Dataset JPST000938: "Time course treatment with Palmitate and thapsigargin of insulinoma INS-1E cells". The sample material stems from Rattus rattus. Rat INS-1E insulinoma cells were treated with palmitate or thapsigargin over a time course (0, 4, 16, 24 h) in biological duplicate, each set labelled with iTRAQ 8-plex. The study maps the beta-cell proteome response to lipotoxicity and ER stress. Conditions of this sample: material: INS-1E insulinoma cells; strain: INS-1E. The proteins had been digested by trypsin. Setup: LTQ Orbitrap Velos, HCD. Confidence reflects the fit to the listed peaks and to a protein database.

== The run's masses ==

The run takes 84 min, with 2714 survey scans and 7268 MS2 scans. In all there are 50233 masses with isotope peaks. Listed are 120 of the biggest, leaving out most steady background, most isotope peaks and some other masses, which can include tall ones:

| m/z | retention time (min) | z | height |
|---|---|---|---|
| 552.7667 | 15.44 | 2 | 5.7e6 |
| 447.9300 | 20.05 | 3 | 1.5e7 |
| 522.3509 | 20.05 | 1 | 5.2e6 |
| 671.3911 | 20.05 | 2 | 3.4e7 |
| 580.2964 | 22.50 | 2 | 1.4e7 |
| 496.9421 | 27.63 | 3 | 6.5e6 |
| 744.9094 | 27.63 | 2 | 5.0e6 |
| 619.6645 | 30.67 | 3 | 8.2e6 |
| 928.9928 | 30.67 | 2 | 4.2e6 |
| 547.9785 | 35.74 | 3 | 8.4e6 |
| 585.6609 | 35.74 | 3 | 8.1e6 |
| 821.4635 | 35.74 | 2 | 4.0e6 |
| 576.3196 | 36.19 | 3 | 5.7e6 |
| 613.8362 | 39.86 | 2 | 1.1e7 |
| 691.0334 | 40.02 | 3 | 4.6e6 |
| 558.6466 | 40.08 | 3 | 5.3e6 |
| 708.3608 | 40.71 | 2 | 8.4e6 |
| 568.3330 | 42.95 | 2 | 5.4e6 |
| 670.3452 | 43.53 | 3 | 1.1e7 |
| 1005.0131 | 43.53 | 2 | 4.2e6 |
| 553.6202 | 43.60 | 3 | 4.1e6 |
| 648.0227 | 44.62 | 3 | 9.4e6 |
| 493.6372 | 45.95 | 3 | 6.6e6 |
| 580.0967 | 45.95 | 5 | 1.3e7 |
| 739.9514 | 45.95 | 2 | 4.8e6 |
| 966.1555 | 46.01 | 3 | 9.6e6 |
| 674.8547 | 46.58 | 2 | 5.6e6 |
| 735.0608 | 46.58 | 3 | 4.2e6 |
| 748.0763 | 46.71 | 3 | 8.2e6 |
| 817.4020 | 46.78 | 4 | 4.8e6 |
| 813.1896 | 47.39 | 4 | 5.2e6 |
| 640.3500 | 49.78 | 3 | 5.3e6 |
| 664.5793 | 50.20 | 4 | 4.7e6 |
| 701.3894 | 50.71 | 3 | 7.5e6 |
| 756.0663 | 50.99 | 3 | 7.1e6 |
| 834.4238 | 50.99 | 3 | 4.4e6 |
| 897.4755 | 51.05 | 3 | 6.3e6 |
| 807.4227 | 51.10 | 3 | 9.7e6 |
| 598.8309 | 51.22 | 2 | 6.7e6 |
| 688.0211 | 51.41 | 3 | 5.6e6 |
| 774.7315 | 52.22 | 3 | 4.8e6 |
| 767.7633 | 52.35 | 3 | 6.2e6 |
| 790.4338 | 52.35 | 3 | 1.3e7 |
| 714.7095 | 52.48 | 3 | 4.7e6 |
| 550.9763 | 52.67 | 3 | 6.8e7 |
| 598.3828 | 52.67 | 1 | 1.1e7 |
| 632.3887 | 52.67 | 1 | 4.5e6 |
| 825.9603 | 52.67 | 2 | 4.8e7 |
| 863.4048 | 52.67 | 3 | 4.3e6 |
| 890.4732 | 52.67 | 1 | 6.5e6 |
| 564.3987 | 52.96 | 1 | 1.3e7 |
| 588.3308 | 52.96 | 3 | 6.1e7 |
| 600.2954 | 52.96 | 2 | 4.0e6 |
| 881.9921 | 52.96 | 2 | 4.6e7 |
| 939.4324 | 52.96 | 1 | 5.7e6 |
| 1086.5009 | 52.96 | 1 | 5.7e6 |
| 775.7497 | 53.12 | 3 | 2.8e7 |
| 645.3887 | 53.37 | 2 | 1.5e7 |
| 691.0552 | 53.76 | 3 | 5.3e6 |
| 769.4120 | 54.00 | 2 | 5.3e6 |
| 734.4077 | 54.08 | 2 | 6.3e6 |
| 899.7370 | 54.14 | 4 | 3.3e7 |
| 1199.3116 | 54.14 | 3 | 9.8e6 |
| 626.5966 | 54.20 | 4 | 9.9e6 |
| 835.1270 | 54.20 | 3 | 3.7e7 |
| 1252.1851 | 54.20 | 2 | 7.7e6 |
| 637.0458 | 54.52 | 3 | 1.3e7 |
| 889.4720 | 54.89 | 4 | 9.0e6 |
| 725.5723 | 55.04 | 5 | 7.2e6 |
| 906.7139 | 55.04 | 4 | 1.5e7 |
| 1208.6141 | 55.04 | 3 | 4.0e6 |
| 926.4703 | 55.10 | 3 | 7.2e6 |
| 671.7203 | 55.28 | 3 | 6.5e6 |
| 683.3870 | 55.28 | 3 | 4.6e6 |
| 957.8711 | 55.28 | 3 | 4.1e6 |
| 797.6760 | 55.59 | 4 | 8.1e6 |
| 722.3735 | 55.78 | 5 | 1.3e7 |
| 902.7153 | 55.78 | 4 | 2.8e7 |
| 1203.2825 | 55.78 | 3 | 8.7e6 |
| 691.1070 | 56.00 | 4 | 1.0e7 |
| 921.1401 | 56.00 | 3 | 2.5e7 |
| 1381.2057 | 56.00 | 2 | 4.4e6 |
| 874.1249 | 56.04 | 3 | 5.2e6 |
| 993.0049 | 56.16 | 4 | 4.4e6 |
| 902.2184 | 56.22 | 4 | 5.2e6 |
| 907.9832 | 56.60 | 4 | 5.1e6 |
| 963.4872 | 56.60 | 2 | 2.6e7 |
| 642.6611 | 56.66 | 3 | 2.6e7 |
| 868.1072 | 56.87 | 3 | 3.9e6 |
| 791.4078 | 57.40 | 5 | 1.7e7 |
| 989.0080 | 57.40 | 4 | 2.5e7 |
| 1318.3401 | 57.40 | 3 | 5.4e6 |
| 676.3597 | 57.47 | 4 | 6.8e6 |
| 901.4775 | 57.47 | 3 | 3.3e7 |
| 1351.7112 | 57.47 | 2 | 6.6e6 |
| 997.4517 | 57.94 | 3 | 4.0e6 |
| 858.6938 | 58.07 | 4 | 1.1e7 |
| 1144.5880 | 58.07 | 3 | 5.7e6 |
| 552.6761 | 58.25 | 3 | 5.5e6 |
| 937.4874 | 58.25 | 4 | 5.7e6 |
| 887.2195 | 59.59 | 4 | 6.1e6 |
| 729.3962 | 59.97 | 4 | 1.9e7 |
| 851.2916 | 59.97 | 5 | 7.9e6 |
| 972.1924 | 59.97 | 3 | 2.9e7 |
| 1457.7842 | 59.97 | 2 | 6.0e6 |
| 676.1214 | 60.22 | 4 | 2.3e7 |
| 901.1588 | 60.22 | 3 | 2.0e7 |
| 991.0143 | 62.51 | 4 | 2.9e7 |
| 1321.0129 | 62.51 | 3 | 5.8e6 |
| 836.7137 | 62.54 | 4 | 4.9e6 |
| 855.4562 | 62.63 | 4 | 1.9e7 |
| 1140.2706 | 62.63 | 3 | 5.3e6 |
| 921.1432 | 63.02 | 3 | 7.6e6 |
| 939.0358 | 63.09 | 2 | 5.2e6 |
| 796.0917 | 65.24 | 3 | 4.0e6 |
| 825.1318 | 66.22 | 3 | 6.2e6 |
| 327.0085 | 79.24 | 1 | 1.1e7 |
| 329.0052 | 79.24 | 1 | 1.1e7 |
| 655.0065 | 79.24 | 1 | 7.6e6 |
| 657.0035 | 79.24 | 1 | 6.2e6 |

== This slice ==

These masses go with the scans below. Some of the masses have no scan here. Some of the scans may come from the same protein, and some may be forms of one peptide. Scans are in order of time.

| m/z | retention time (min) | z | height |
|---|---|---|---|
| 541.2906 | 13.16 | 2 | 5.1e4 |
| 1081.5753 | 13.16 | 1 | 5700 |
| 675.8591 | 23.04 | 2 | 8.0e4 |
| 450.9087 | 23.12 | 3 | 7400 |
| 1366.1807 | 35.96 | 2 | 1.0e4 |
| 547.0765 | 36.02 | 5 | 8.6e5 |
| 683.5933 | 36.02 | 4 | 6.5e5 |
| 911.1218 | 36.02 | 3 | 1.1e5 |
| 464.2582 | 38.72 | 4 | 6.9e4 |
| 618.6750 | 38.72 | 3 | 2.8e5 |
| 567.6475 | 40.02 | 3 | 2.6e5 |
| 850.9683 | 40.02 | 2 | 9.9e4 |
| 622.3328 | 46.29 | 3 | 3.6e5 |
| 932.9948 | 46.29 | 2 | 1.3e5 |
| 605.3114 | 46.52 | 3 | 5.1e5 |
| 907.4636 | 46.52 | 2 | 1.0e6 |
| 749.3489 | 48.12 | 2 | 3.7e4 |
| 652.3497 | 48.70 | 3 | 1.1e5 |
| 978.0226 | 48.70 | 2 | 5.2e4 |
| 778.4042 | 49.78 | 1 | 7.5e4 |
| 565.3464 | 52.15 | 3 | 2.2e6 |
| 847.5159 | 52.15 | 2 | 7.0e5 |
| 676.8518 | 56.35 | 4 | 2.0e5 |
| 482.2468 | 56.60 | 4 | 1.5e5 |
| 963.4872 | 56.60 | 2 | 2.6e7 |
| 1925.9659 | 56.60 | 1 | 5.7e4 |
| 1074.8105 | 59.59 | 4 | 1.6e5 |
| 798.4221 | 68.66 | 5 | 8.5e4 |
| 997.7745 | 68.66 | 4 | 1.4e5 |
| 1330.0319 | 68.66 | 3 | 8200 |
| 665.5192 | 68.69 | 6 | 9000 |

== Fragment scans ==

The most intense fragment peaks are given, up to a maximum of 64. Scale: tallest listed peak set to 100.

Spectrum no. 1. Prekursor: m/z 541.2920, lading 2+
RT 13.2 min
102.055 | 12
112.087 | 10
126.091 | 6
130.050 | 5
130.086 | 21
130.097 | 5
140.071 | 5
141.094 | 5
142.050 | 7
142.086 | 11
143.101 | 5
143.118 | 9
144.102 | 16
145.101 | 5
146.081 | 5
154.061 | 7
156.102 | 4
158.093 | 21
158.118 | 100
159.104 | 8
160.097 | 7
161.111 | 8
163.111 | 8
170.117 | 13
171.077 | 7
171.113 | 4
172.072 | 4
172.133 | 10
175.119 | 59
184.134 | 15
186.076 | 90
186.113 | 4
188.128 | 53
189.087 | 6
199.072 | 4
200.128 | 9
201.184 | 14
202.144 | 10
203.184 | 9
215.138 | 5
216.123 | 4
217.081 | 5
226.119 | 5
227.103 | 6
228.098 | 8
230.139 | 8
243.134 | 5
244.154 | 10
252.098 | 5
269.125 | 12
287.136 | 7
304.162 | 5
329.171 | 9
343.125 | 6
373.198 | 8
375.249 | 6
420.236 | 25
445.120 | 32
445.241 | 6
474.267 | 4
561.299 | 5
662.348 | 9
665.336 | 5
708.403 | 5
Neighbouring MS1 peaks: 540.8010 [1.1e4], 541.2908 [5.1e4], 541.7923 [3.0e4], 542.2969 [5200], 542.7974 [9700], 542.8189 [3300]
Peak labels: 102.055 -> immonium E | 112.087 -> immonium R-NH3 | 158.093 -> y1-NH3 | 175.119 -> y1 | 287.136 -> y2-NH3 | 304.162 -> y2 | 420.236 -> b1 | 474.267 -> y4 | 561.299 -> y5 | 662.348 -> y6 | 665.336 -> b4
Likeliest peptide: (+304.21)-DTSGLER (prob. 0.99)
Protein: Pinin (Pnn, D3ZAY8, Rattus norvegicus)

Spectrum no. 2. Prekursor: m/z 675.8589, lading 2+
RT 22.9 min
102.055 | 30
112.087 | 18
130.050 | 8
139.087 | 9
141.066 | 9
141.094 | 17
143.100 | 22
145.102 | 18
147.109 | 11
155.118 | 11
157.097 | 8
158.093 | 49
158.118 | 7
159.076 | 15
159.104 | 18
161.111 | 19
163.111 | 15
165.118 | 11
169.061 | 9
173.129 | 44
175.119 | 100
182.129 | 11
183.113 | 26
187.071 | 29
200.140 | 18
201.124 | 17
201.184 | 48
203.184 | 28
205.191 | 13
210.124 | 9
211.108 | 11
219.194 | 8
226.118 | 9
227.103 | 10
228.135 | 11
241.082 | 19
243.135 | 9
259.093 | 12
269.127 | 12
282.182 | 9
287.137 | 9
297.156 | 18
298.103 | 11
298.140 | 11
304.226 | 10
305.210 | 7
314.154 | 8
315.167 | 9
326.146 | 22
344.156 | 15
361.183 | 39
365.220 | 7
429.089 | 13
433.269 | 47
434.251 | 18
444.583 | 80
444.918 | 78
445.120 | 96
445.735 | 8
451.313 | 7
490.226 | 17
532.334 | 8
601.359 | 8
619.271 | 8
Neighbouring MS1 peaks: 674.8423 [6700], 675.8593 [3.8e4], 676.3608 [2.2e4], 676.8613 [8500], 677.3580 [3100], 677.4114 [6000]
Peak labels: 102.055 -> immonium E | 112.087 -> immonium R-NH3 | 158.093 -> y1-NH3 | 175.119 -> y1 | 287.137 -> y2-NH3 | 305.210 -> tag ion | 344.156 -> y3-NH3 | 361.183 -> y3 | 433.269 -> b1 | 490.226 -> y4 | 532.334 -> b2 | 601.359 -> b3-H2O | 619.271 -> y5
Likeliest peptide: (+304.21)-QVSIEEGER (prob. 0.99)
Protein: Ras-related protein Rab-6A (Rab6a, Q9WVB1, Rattus norvegicus)

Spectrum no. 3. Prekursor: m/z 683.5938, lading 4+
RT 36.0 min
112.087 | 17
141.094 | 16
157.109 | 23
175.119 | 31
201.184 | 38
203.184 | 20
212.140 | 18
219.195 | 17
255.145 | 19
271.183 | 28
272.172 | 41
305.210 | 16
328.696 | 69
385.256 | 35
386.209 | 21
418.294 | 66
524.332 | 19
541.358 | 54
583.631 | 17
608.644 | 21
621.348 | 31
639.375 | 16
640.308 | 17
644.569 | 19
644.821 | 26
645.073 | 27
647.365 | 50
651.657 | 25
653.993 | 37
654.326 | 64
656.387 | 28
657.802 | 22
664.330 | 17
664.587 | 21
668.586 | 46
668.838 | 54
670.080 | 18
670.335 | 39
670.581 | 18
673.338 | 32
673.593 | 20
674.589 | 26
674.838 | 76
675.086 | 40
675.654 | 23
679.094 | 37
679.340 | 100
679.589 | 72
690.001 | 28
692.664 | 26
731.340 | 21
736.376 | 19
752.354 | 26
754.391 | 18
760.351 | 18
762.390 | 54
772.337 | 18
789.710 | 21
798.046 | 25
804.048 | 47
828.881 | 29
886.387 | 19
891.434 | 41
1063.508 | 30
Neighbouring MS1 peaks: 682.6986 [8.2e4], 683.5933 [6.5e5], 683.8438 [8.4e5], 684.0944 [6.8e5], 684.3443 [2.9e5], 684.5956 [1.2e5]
Peak labels: 112.087 -> immonium R-NH3 | 157.109 -> y1-H2O | 175.119 -> y1 | 255.145 -> y2-NH3 | 271.183 -> y4 2+ | 272.172 -> y2 | 305.210 -> tag ion | 328.696 -> y5 2+ | 385.256 -> y3 | 386.209 -> y6 2+ | 418.294 -> b1 | 524.332 -> y4-NH3 | 541.358 -> y4 | 583.631 -> b13 3+ | 647.365 -> b4 | 654.326 -> b15 3+ | 656.387 -> y5 | 679.094 -> p-H2O 4+ | 679.340 -> p-NH3 4+ | 679.589 -> p-NH3 4+ iso1 | 692.664 -> b16 3+ | 731.340 -> b11-H2O 2+ | 754.391 -> y6-NH3 | 762.390 -> b5 | 891.434 -> b6
Likeliest peptide: (+304.21)-LGGDDEERESSLRPDDDRIPR (prob. 0.99)
Protein: Eukaryotic translation initiation factor 3 subunit A (Eif3a, Q1JU68, Rattus norvegicus)

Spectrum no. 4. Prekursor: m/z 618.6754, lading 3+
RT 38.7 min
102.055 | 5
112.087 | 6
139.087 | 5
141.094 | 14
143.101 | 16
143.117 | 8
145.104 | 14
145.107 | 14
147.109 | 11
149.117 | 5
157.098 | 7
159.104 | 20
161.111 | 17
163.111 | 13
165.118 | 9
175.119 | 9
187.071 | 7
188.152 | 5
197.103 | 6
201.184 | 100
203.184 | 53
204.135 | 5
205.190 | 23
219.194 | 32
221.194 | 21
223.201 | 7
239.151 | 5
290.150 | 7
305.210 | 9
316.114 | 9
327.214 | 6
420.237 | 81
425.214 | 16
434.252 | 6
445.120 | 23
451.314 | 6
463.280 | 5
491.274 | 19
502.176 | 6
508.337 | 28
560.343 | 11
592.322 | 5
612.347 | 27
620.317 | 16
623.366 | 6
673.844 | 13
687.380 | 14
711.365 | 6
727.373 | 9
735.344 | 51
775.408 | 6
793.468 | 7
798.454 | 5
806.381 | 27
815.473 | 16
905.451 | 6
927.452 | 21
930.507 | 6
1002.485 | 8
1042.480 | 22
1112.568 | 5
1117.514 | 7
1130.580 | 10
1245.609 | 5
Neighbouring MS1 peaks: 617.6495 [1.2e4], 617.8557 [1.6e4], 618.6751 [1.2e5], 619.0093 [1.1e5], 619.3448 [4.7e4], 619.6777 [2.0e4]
Peak labels: 102.055 -> immonium E | 112.087 -> immonium R-NH3 | 305.210 -> tag ion | 316.114 -> int. AED | 327.214 -> int. AVR | 420.237 -> b1 | 451.314 -> y1 | 463.280 -> a2 | 491.274 -> b2 | 508.337 -> y2 | 560.343 -> y8 2+ | 592.322 -> a3 | 620.317 -> b3 | 623.366 -> y3 | 673.844 -> b10 2+ | 735.344 -> b4 | 793.468 -> y5 | 806.381 -> b5 | 905.451 -> b6
Likeliest peptide: (+304.21)-DAEDAVRGLDGK(+304.21) (prob. 0.99)
Protein: a variant or close relative of Serine/arginine-rich splicing factor 3 (Srsf3, Q0ZFS8, Rattus norvegicus)

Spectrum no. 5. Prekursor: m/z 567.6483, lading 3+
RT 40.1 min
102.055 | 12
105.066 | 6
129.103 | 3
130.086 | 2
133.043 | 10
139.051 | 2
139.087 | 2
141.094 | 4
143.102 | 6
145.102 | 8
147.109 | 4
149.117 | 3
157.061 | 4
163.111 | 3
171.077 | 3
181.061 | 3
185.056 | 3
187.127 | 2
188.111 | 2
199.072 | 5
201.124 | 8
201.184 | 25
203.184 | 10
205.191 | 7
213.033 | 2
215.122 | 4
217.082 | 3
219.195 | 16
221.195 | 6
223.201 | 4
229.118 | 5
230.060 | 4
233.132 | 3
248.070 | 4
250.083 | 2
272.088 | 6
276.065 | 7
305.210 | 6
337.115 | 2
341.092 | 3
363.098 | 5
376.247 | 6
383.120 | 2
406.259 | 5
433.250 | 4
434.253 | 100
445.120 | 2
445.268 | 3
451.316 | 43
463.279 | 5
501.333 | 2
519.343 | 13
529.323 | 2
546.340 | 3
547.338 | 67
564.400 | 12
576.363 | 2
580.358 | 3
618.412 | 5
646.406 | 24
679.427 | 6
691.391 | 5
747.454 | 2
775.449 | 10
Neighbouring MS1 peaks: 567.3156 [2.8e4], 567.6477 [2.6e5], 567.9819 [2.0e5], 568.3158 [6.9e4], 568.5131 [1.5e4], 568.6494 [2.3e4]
Peak labels: 102.055 -> immonium E | 133.043 -> immonium C(cam) | 199.072 -> int. ES-H2O | 201.124 -> int. VE-CO | 217.082 -> int. ES | 229.118 -> int. VE | 230.060 -> int. SC(+57.02)-H2O | 248.070 -> int. SC(+57.02) | 276.065 -> int. C(+57.02)D | 305.210 -> tag ion | 363.098 -> int. SC(+57.02)D | 406.259 -> a1 | 434.253 -> b1 | 451.316 -> y1 | 519.343 -> a2 | 529.323 -> b2-H2O | 547.338 -> b2 | 564.400 -> y2 | 618.412 -> a3 | 646.406 -> b3 | 679.427 -> y3 | 747.454 -> a4 | 775.449 -> b4
Likeliest peptide: (+304.21)-EIVESC(+57.02)DLK(+304.21) (prob. 0.99)
Protein: Protein transport protein Sec31A (Sec31a, Q9Z2Q1, Rattus norvegicus)

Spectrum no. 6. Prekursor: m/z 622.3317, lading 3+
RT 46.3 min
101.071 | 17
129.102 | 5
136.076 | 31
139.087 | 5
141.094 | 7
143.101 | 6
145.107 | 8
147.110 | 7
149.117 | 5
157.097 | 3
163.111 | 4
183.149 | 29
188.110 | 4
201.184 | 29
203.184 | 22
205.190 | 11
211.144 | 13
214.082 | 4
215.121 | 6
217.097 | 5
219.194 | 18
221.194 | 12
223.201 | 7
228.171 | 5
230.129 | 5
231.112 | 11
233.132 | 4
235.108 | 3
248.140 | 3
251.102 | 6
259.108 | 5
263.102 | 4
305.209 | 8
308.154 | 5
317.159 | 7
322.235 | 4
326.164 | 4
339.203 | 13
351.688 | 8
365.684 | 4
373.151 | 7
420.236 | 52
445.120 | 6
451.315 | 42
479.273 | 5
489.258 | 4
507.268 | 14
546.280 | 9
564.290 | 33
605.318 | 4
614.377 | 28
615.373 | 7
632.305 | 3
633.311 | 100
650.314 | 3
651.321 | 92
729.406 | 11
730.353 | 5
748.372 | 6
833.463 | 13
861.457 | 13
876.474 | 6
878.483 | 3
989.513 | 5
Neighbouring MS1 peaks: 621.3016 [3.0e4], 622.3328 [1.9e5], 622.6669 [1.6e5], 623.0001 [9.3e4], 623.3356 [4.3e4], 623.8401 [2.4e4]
Peak labels: 101.071 -> immonium Q | 136.076 -> immonium Y | 183.149 -> int. PL-CO | 211.144 -> int. PL | 235.108 -> int. FD-CO | 263.102 -> int. FD | 305.209 -> tag ion | 339.203 -> int. PLQ | 420.236 -> b1 | 451.315 -> y1 | 479.273 -> a2 | 489.258 -> b2-H2O | 507.268 -> b2 | 546.280 -> b3-H2O | 564.290 -> b3 | 614.377 -> y2 | 615.373 -> y2 iso1 | 633.311 -> b4-H2O | 651.321 -> b4 | 729.406 -> y3 | 748.372 -> b5 | 833.463 -> a6 | 861.457 -> b6 | 876.474 -> y4 | 989.513 -> b7
Likeliest peptide: (+304.21)-DSGSPLQFDYK(+304.21) (prob. 0.99)
Protein: Ribosomal RNA processing 1B (Rrp1b, A0ABK0LB97, Rattus norvegicus)

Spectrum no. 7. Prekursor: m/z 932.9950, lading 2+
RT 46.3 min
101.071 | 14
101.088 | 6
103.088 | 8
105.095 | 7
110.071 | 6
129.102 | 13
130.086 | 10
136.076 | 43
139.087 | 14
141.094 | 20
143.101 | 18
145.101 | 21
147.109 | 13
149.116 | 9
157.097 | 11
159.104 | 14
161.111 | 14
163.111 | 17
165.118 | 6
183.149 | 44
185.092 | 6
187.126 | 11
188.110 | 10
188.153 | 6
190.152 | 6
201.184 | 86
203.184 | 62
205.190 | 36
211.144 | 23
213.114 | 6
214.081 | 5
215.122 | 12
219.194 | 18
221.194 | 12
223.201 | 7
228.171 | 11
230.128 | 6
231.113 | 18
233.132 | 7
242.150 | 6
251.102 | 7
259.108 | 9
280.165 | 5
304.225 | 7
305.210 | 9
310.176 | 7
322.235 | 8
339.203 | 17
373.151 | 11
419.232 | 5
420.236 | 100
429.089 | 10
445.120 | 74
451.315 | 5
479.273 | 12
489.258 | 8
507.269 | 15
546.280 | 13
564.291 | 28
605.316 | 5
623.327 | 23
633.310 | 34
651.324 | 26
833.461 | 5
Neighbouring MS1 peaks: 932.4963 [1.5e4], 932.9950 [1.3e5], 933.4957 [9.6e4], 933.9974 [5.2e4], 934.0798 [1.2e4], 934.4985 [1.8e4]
Same neutral mass as scan 6, in a different charge state and at about the same time. Shared peaks include that scan's b1, b2, b3, b4 and y1.
Peak labels: 101.071 -> immonium Q | 136.076 -> immonium Y | 305.210 -> tag ion | 339.203 -> int. PLQ | 420.236 -> b1 | 451.315 -> y1 | 479.273 -> a2 | 489.258 -> b2-H2O | 507.269 -> b2 | 546.280 -> b3-H2O | 564.291 -> b3 | 623.327 -> a4 | 633.310 -> b4-H2O | 651.324 -> b4
Likeliest peptide: (+304.21)-DSGSPLQFDYK(+304.21) (prob. 0.99)
Protein: Ribosomal RNA processing 1B (Rrp1b, A0ABK0LB97, Rattus norvegicus)

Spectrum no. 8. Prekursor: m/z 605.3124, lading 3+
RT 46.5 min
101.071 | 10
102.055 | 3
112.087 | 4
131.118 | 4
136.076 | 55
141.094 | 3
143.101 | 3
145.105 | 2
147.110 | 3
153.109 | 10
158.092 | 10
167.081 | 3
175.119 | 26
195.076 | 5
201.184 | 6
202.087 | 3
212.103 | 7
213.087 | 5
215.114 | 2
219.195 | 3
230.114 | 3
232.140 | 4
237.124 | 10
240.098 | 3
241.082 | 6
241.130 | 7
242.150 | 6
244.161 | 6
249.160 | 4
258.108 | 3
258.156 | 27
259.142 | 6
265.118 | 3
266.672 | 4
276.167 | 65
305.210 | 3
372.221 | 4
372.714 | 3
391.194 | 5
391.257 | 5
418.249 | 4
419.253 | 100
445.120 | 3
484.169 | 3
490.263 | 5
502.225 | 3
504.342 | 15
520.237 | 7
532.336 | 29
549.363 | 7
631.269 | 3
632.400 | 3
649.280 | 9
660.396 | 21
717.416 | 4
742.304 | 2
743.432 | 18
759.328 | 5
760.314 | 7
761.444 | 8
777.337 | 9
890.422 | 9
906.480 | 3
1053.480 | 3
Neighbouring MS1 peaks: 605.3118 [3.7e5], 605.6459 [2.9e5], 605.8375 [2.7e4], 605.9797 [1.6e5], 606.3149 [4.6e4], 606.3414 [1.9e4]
Peak labels: 101.071 -> immonium Q | 102.055 -> immonium E | 112.087 -> immonium R-NH3 | 136.076 -> immonium Y | 158.092 -> y1-NH3 | 175.119 -> y1 | 212.103 -> int. QT-H2O | 230.114 -> int. QT | 237.124 -> int. TY-CO | 240.098 -> int. QE-H2O | 242.150 -> int. LQ | 258.108 -> int. QE | 258.156 -> y2-H2O | 259.142 -> y2-NH3 | 265.118 -> int. TY | 276.167 -> y2 | 305.210 -> tag ion | 391.194 -> y3 | 391.257 -> a1 | 419.253 -> b1 | 502.225 -> y4-H2O | 504.342 -> a2 | 520.237 -> y4 | 532.336 -> b2 | 631.269 -> y5-H2O | 632.400 -> a3 | 649.280 -> y5 | 660.396 -> b3 | 743.432 -> b4-H2O | 759.328 -> y6-H2O | 760.314 -> y6-NH3 | 761.444 -> b4 | 777.337 -> y6 | 890.422 -> y7 | 1053.480 -> y8
Likeliest peptide: (+304.21)-NLQTYLQEEDTR (prob. 0.99)
Protein: Nipped-B protein (Nipbl, A0A0G2K0J4, Rattus norvegicus)

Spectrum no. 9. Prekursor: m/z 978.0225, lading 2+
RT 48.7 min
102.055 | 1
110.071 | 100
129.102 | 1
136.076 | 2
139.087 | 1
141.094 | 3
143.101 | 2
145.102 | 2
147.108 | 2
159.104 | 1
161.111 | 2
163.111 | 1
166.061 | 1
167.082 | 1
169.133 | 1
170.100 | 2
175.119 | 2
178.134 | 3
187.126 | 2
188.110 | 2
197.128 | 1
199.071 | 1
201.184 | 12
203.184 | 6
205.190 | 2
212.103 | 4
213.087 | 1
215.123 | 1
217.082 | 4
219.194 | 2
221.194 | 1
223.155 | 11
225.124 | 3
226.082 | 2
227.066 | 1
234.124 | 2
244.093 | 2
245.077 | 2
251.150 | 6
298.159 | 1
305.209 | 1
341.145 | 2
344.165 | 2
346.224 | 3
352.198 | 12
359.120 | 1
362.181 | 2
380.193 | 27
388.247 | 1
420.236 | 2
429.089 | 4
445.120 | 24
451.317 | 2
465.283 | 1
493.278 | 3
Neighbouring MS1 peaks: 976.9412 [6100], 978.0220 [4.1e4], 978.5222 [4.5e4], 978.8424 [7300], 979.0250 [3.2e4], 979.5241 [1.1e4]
Peak labels: 102.055 -> a1 | 110.071 -> immonium H | 169.133 -> int. VP-CO | 197.128 -> int. VP | 199.071 -> int. TD-H2O | 212.103 -> int. PN | 217.082 -> int. TD | 223.155 -> int. LH-CO | 225.124 -> b2-H2O | 226.082 -> int. EN-H2O | 227.066 -> int. DE-H2O | 244.093 -> int. EN | 245.077 -> int. DE | 251.150 -> int. LH | 305.209 -> tag ion | 341.145 -> int. PNE | 352.198 -> a3 | 359.120 -> int. DEN | 362.181 -> b3-H2O | 380.193 -> b3 | 451.317 -> y1 | 465.283 -> a4 | 493.278 -> b4
Likeliest peptide: (+42.01)-SLHILTDENVPNEK(+304.21) (prob. 0.60)
Protein: Transforming, acidic coiled-coil containing protein 3, isoform CRA_a (Tacc3, A6IK54, Rattus norvegicus), if the peptide is right

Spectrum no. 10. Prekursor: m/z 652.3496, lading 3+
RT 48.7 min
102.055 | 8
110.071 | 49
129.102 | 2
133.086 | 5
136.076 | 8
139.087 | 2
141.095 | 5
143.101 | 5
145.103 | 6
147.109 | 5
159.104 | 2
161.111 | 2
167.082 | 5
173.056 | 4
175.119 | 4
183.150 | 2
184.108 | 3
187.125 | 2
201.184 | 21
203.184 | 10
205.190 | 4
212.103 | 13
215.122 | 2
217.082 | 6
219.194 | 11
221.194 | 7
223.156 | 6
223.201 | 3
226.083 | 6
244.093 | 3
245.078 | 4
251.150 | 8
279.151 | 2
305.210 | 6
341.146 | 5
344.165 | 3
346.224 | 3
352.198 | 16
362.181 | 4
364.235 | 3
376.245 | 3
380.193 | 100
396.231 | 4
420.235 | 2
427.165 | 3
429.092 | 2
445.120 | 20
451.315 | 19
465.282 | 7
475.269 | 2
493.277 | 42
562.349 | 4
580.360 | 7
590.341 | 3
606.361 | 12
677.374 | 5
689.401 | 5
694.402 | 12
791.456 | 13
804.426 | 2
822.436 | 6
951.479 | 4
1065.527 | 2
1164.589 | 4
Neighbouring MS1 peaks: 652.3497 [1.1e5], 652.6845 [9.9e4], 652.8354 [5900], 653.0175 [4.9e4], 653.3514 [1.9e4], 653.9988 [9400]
Peak labels: 102.055 -> a1 | 110.071 -> immonium H | 184.108 -> int. PN-CO | 212.103 -> int. PN | 217.082 -> int. TD | 223.156 -> int. LH-CO | 226.083 -> int. EN-H2O | 244.093 -> int. EN | 245.078 -> int. DE | 251.150 -> int. LH | 305.210 -> tag ion | 341.146 -> int. PNE | 352.198 -> a3 | 362.181 -> b3-H2O | 364.235 -> int. LHI | 380.193 -> b3 | 396.231 -> y4 2+ | 451.315 -> y1 | 465.282 -> a4 | 475.269 -> b4-H2O | 493.277 -> b4 | 562.349 -> y2-H2O | 580.360 -> y2 | 606.361 -> b5 | 677.374 -> y3-NH3 | 689.401 -> b6-H2O | 694.402 -> y3 | 791.456 -> y4 | 804.426 -> b7-H2O | 822.436 -> b7 | 951.479 -> b8 | 1065.527 -> b9 | 1164.589 -> b10
Likeliest peptide: (+42.01)-SLHILTDENVPNEK(+304.21) (prob. 0.99)
Protein: Transforming, acidic coiled-coil containing protein 3, isoform CRA_a (Tacc3, A6IK54, Rattus norvegicus)

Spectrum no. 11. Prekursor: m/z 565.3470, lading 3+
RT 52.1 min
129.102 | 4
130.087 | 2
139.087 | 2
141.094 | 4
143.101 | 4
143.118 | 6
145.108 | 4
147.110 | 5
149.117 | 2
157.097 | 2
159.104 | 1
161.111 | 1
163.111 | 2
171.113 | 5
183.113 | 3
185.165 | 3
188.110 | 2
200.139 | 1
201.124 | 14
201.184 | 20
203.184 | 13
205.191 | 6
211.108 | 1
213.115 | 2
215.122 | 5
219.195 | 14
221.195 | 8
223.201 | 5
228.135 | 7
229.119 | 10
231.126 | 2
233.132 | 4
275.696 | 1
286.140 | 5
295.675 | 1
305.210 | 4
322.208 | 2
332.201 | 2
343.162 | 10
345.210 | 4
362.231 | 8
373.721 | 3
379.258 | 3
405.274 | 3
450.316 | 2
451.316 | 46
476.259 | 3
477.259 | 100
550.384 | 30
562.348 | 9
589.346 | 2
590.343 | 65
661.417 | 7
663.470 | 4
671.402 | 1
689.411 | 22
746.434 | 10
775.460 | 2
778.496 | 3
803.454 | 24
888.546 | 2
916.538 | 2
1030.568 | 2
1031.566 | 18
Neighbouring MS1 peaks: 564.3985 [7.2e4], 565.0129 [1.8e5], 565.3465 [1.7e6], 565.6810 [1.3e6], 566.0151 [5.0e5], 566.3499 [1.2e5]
Peak labels: 129.102 -> int. VG-CO | 143.118 -> int. GL-CO | 157.097 -> int. VG | 171.113 -> int. GL | 201.124 -> int. DL-CO | 228.135 -> int. GGL | 229.119 -> int. DL | 275.696 -> y2 2+ | 286.140 -> int. GLD | 305.210 -> tag ion | 343.162 -> int. GGLD | 362.231 -> b1 | 451.316 -> y1 | 477.259 -> b2 | 550.384 -> y2 | 562.348 -> a3 | 590.343 -> b3 | 661.417 -> a4 | 663.470 -> y3 | 671.402 -> b4-H2O | 689.411 -> b4 | 746.434 -> b5 | 775.460 -> a6 | 778.496 -> y4 | 803.454 -> b6 | 888.546 -> a7 | 916.538 -> b7 | 1031.566 -> b8
Likeliest peptide: (+304.21)-GDLVGGLDIVK(+304.21) (prob. 0.99)
Protein: Glutaredoxin-3 (Glrx3, Q9JLZ1, Rattus norvegicus)

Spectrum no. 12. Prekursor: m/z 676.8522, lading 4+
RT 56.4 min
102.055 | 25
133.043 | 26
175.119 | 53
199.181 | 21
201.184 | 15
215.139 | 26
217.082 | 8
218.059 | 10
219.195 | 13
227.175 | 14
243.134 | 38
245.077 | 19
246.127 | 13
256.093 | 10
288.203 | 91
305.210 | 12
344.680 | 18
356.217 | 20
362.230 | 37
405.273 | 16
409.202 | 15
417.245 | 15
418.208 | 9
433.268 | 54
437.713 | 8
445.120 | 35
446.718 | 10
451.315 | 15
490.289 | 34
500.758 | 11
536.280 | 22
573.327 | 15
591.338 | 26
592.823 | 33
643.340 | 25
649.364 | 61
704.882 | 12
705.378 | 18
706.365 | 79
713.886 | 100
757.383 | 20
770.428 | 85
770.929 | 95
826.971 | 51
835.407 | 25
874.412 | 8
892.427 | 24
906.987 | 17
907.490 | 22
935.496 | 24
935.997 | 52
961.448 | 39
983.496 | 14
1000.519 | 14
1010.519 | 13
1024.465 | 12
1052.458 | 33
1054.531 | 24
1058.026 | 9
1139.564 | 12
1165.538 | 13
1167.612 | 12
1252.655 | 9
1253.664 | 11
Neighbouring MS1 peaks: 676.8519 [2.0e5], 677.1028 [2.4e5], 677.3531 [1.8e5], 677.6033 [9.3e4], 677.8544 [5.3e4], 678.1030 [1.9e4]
Peak labels: 102.055 -> immonium E | 133.043 -> immonium C(cam) | 175.119 -> y1 | 199.181 -> int. LI-CO | 215.139 -> int. IE-CO | 217.082 -> int. TD | 218.059 -> int. GC(+57.02) | 227.175 -> int. LI | 243.134 -> int. IE | 245.077 -> int. DE | 288.203 -> y2 | 305.210 -> tag ion | 356.217 -> int. LIE | 362.230 -> b1 | 405.273 -> a2 | 417.245 -> y3 | 433.268 -> b2 | 490.289 -> b3 | 500.758 -> y8 2+ | 536.280 -> y9 2+ | 573.327 -> b4-H2O | 591.338 -> b4 | 592.823 -> y10 2+ | 643.340 -> y5 | 649.364 -> y11 2+ | 704.882 -> y12-H2O 2+ | 705.378 -> y12-H2O 2+ iso1 | 706.365 -> b5 | 713.886 -> y12 2+ | 757.383 -> y6 | 770.428 -> y13 2+ | 770.929 -> y13 2+ iso1 | 826.971 -> y14 2+ | 835.407 -> b6 | 874.412 -> b7-H2O | 892.427 -> b7 | 906.987 -> y15 2+ | 907.490 -> y15 2+ iso1 | 935.496 -> y16 2+ | 935.997 -> y16 2+ iso1 | 983.496 -> y8-NH3 | 1000.519 -> y8 | 1024.465 -> a8 | 1052.458 -> b8 | 1054.531 -> y9-NH3 | 1165.538 -> b9 | 1167.612 -> y10-NH3
Likeliest peptide: (+304.21)-GAGTDEGC(+57.02)LIEILASRNPEEIR (prob. 0.99)
Protein: Annexin A4 (Anxa4, P55260, Rattus norvegicus)

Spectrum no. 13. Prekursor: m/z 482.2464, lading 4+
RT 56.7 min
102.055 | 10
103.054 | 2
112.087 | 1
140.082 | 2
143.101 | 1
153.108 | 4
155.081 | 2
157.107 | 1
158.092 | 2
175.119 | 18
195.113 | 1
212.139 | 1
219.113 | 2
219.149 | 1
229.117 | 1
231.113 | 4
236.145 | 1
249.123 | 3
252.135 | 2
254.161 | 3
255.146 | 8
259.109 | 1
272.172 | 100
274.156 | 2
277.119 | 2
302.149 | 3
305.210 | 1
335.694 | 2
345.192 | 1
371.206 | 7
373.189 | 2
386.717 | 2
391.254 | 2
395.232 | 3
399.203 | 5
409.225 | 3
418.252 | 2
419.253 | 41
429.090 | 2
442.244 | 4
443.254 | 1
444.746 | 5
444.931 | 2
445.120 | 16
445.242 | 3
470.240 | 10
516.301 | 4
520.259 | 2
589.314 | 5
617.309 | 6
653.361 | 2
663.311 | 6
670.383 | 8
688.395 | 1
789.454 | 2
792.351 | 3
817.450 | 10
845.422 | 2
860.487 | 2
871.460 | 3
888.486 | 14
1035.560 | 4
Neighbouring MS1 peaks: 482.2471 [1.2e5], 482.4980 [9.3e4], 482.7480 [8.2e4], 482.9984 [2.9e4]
Peak labels: 102.055 -> immonium E | 112.087 -> immonium R-NH3 | 155.081 -> int. PG | 157.107 -> y1-H2O | 158.092 -> y1-NH3 | 175.119 -> y1 | 195.113 -> int. PP | 219.113 -> int. FA | 229.117 -> int. VE | 249.123 -> int. EF-CO | 252.135 -> int. PPG | 254.161 -> y2-H2O | 255.146 -> y2-NH3 | 259.109 -> int. EF-H2O | 272.172 -> y2 | 277.119 -> int. EF | 302.149 -> int. PGF | 305.210 -> tag ion | 373.189 -> int. PGFA | 399.203 -> int. PPGF | 419.253 -> b1 | 470.240 -> int. PPGFA | 516.301 -> b2 | 520.259 -> int. PGFAF | 617.309 -> int. PPGFAF | 653.361 -> b4-NH3 | 663.311 -> y5 | 670.383 -> b4 | 789.454 -> a5 | 792.351 -> y6 | 817.450 -> b5 | 860.487 -> a6 | 871.460 -> b6-NH3 | 888.486 -> b6 | 1035.560 -> b7
Likeliest peptide: (+304.21)-NPPGFAFVEFEDPR (prob. 0.99)
Protein: Serine/arginine-rich splicing factor 3 (Srsf3, Q0ZFS8, Rattus norvegicus)

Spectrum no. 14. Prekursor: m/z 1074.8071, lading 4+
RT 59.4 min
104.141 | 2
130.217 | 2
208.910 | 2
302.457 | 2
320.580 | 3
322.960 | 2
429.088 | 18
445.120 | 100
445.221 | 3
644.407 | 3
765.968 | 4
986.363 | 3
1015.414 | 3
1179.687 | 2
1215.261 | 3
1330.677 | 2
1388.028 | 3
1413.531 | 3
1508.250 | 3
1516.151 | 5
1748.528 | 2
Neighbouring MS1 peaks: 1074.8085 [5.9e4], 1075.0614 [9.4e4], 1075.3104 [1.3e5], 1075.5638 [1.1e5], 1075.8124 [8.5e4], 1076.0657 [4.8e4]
Peak labels: -
Likeliest peptide: not identified

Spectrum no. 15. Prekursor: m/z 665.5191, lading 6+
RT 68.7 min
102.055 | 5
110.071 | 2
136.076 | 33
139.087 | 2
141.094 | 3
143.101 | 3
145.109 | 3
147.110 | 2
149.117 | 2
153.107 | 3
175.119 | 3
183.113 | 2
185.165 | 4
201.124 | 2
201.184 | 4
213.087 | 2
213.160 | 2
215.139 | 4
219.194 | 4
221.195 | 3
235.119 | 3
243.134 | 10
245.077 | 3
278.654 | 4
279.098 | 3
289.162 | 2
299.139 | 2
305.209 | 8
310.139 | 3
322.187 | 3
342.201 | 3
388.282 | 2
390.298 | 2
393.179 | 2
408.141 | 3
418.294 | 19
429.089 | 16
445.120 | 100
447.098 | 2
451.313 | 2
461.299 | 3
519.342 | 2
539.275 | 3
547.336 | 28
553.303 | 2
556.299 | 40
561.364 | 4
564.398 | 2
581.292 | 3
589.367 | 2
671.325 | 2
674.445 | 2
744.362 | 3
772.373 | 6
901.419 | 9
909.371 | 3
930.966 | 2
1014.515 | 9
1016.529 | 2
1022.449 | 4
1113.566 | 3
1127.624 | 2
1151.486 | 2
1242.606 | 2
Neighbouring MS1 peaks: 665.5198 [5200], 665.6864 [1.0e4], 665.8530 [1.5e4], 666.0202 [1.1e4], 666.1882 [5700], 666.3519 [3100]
Peak labels: 102.055 -> immonium E | 110.071 -> immonium H | 136.076 -> immonium Y | 175.119 -> y1 | 185.165 -> int. VI-CO | 213.087 -> int. PD | 213.160 -> int. VI | 215.139 -> int. IE-CO | 235.119 -> int. PH | 243.134 -> int. IE | 245.077 -> int. DE | 278.654 -> y4 2+ | 279.098 -> int. YD | 305.209 -> tag ion | 310.139 -> int. PPD | 322.187 -> y2 | 342.201 -> int. VIE | 390.298 -> a1 | 408.141 -> int. YDE | 418.294 -> b1 | 519.342 -> a2 | 539.275 -> y4-NH3 | 547.336 -> b2 | 556.299 -> y4 | 561.364 -> int. K(+304.21)Q | 581.292 -> int. PPDTGL | 671.325 -> y5 | 674.445 -> int. LK(+304.21)Q | 772.373 -> y6 | 901.419 -> y7 | 1113.566 -> y9 | 1127.624 -> b8 | 1242.606 -> y10
Likeliest peptide: (+304.21)-IEPPDTGLYYDEYLK(+304.21)QVIEVLETDPHFR (prob. 0.90)
Protein: Nucleobindin-2 (Nucb2, Q9JI85, Rattus norvegicus)

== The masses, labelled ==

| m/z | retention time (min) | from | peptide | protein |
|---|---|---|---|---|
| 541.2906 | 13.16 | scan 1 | (+304.21)-DTSGLER | Pnn |
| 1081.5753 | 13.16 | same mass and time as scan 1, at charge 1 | (+304.21)-DTSGLER | Pnn |
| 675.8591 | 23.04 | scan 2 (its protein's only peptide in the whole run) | (+304.21)-QVSIEEGER | Rab6a (rests on one peptide) |
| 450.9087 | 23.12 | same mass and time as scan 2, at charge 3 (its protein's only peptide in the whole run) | (+304.21)-QVSIEEGER | Rab6a (rests on one peptide) |
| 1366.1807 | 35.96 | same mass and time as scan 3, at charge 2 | (+304.21)-LGGDDEERESSLRPDDDRIPR | Eif3a |
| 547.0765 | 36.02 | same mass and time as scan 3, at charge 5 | (+304.21)-LGGDDEERESSLRPDDDRIPR | Eif3a |
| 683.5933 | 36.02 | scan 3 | (+304.21)-LGGDDEERESSLRPDDDRIPR | Eif3a |
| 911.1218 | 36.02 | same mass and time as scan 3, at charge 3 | (+304.21)-LGGDDEERESSLRPDDDRIPR | Eif3a |
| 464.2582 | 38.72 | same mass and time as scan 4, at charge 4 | (+304.21)-DAEDAVRGLDGK(+304.21) | a variant or close relative of Srsf3 |
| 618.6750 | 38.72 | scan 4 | (+304.21)-DAEDAVRGLDGK(+304.21) | a variant or close relative of Srsf3 |
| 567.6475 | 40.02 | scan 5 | (+304.21)-EIVESC(+57.02)DLK(+304.21) | Sec31a |
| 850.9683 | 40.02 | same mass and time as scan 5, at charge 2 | (+304.21)-EIVESC(+57.02)DLK(+304.21) | Sec31a |
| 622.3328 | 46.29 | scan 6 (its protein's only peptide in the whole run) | (+304.21)-DSGSPLQFDYK(+304.21) | Rrp1b (rests on one peptide) |
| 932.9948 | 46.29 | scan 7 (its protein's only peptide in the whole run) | (+304.21)-DSGSPLQFDYK(+304.21) | Rrp1b (rests on one peptide) |
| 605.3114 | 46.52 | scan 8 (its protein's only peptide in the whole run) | (+304.21)-NLQTYLQEEDTR | Nipbl (rests on one peptide) |
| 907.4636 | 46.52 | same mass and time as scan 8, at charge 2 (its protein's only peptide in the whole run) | (+304.21)-NLQTYLQEEDTR | Nipbl (rests on one peptide) |
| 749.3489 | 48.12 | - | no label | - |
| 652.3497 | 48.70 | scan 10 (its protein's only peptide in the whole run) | (+42.01)-SLHILTDENVPNEK(+304.21) | Tacc3 (rests on one peptide) |
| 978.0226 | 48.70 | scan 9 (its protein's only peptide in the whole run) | (+42.01)-SLHILTDENVPNEK(+304.21) (uncertain) | Tacc3, if the peptide is right (rests on one peptide) |
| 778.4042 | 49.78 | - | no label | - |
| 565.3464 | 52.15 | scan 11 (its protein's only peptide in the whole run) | (+304.21)-GDLVGGLDIVK(+304.21) | Glrx3 (rests on one peptide) |
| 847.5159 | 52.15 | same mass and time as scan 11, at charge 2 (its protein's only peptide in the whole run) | (+304.21)-GDLVGGLDIVK(+304.21) | Glrx3 (rests on one peptide) |
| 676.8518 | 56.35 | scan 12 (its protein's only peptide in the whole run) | (+304.21)-GAGTDEGC(+57.02)LIEILASRNPEEIR | Anxa4 (rests on one peptide) |
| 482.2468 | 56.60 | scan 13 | (+304.21)-NPPGFAFVEFEDPR | Srsf3 |
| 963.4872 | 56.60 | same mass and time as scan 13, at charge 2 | (+304.21)-NPPGFAFVEFEDPR | Srsf3 |
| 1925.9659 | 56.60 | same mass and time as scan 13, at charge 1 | (+304.21)-NPPGFAFVEFEDPR | Srsf3 |
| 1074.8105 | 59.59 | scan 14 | no label | - |
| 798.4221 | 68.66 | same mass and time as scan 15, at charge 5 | (+304.21)-IEPPDTGLYYDEYLK(+304.21)QVIEVLETDPHFR | Nucb2 |
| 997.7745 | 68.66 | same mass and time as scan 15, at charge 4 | (+304.21)-IEPPDTGLYYDEYLK(+304.21)QVIEVLETDPHFR | Nucb2 |
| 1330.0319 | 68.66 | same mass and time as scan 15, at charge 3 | (+304.21)-IEPPDTGLYYDEYLK(+304.21)QVIEVLETDPHFR | Nucb2 |
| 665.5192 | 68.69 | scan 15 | (+304.21)-IEPPDTGLYYDEYLK(+304.21)QVIEVLETDPHFR | Nucb2 |

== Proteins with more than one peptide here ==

- Scans 4 and 13: 2 peptides of Serine/arginine-rich splicing factor 3 (Srsf3, Q0ZFS8, Rattus norvegicus) or of its close relatives.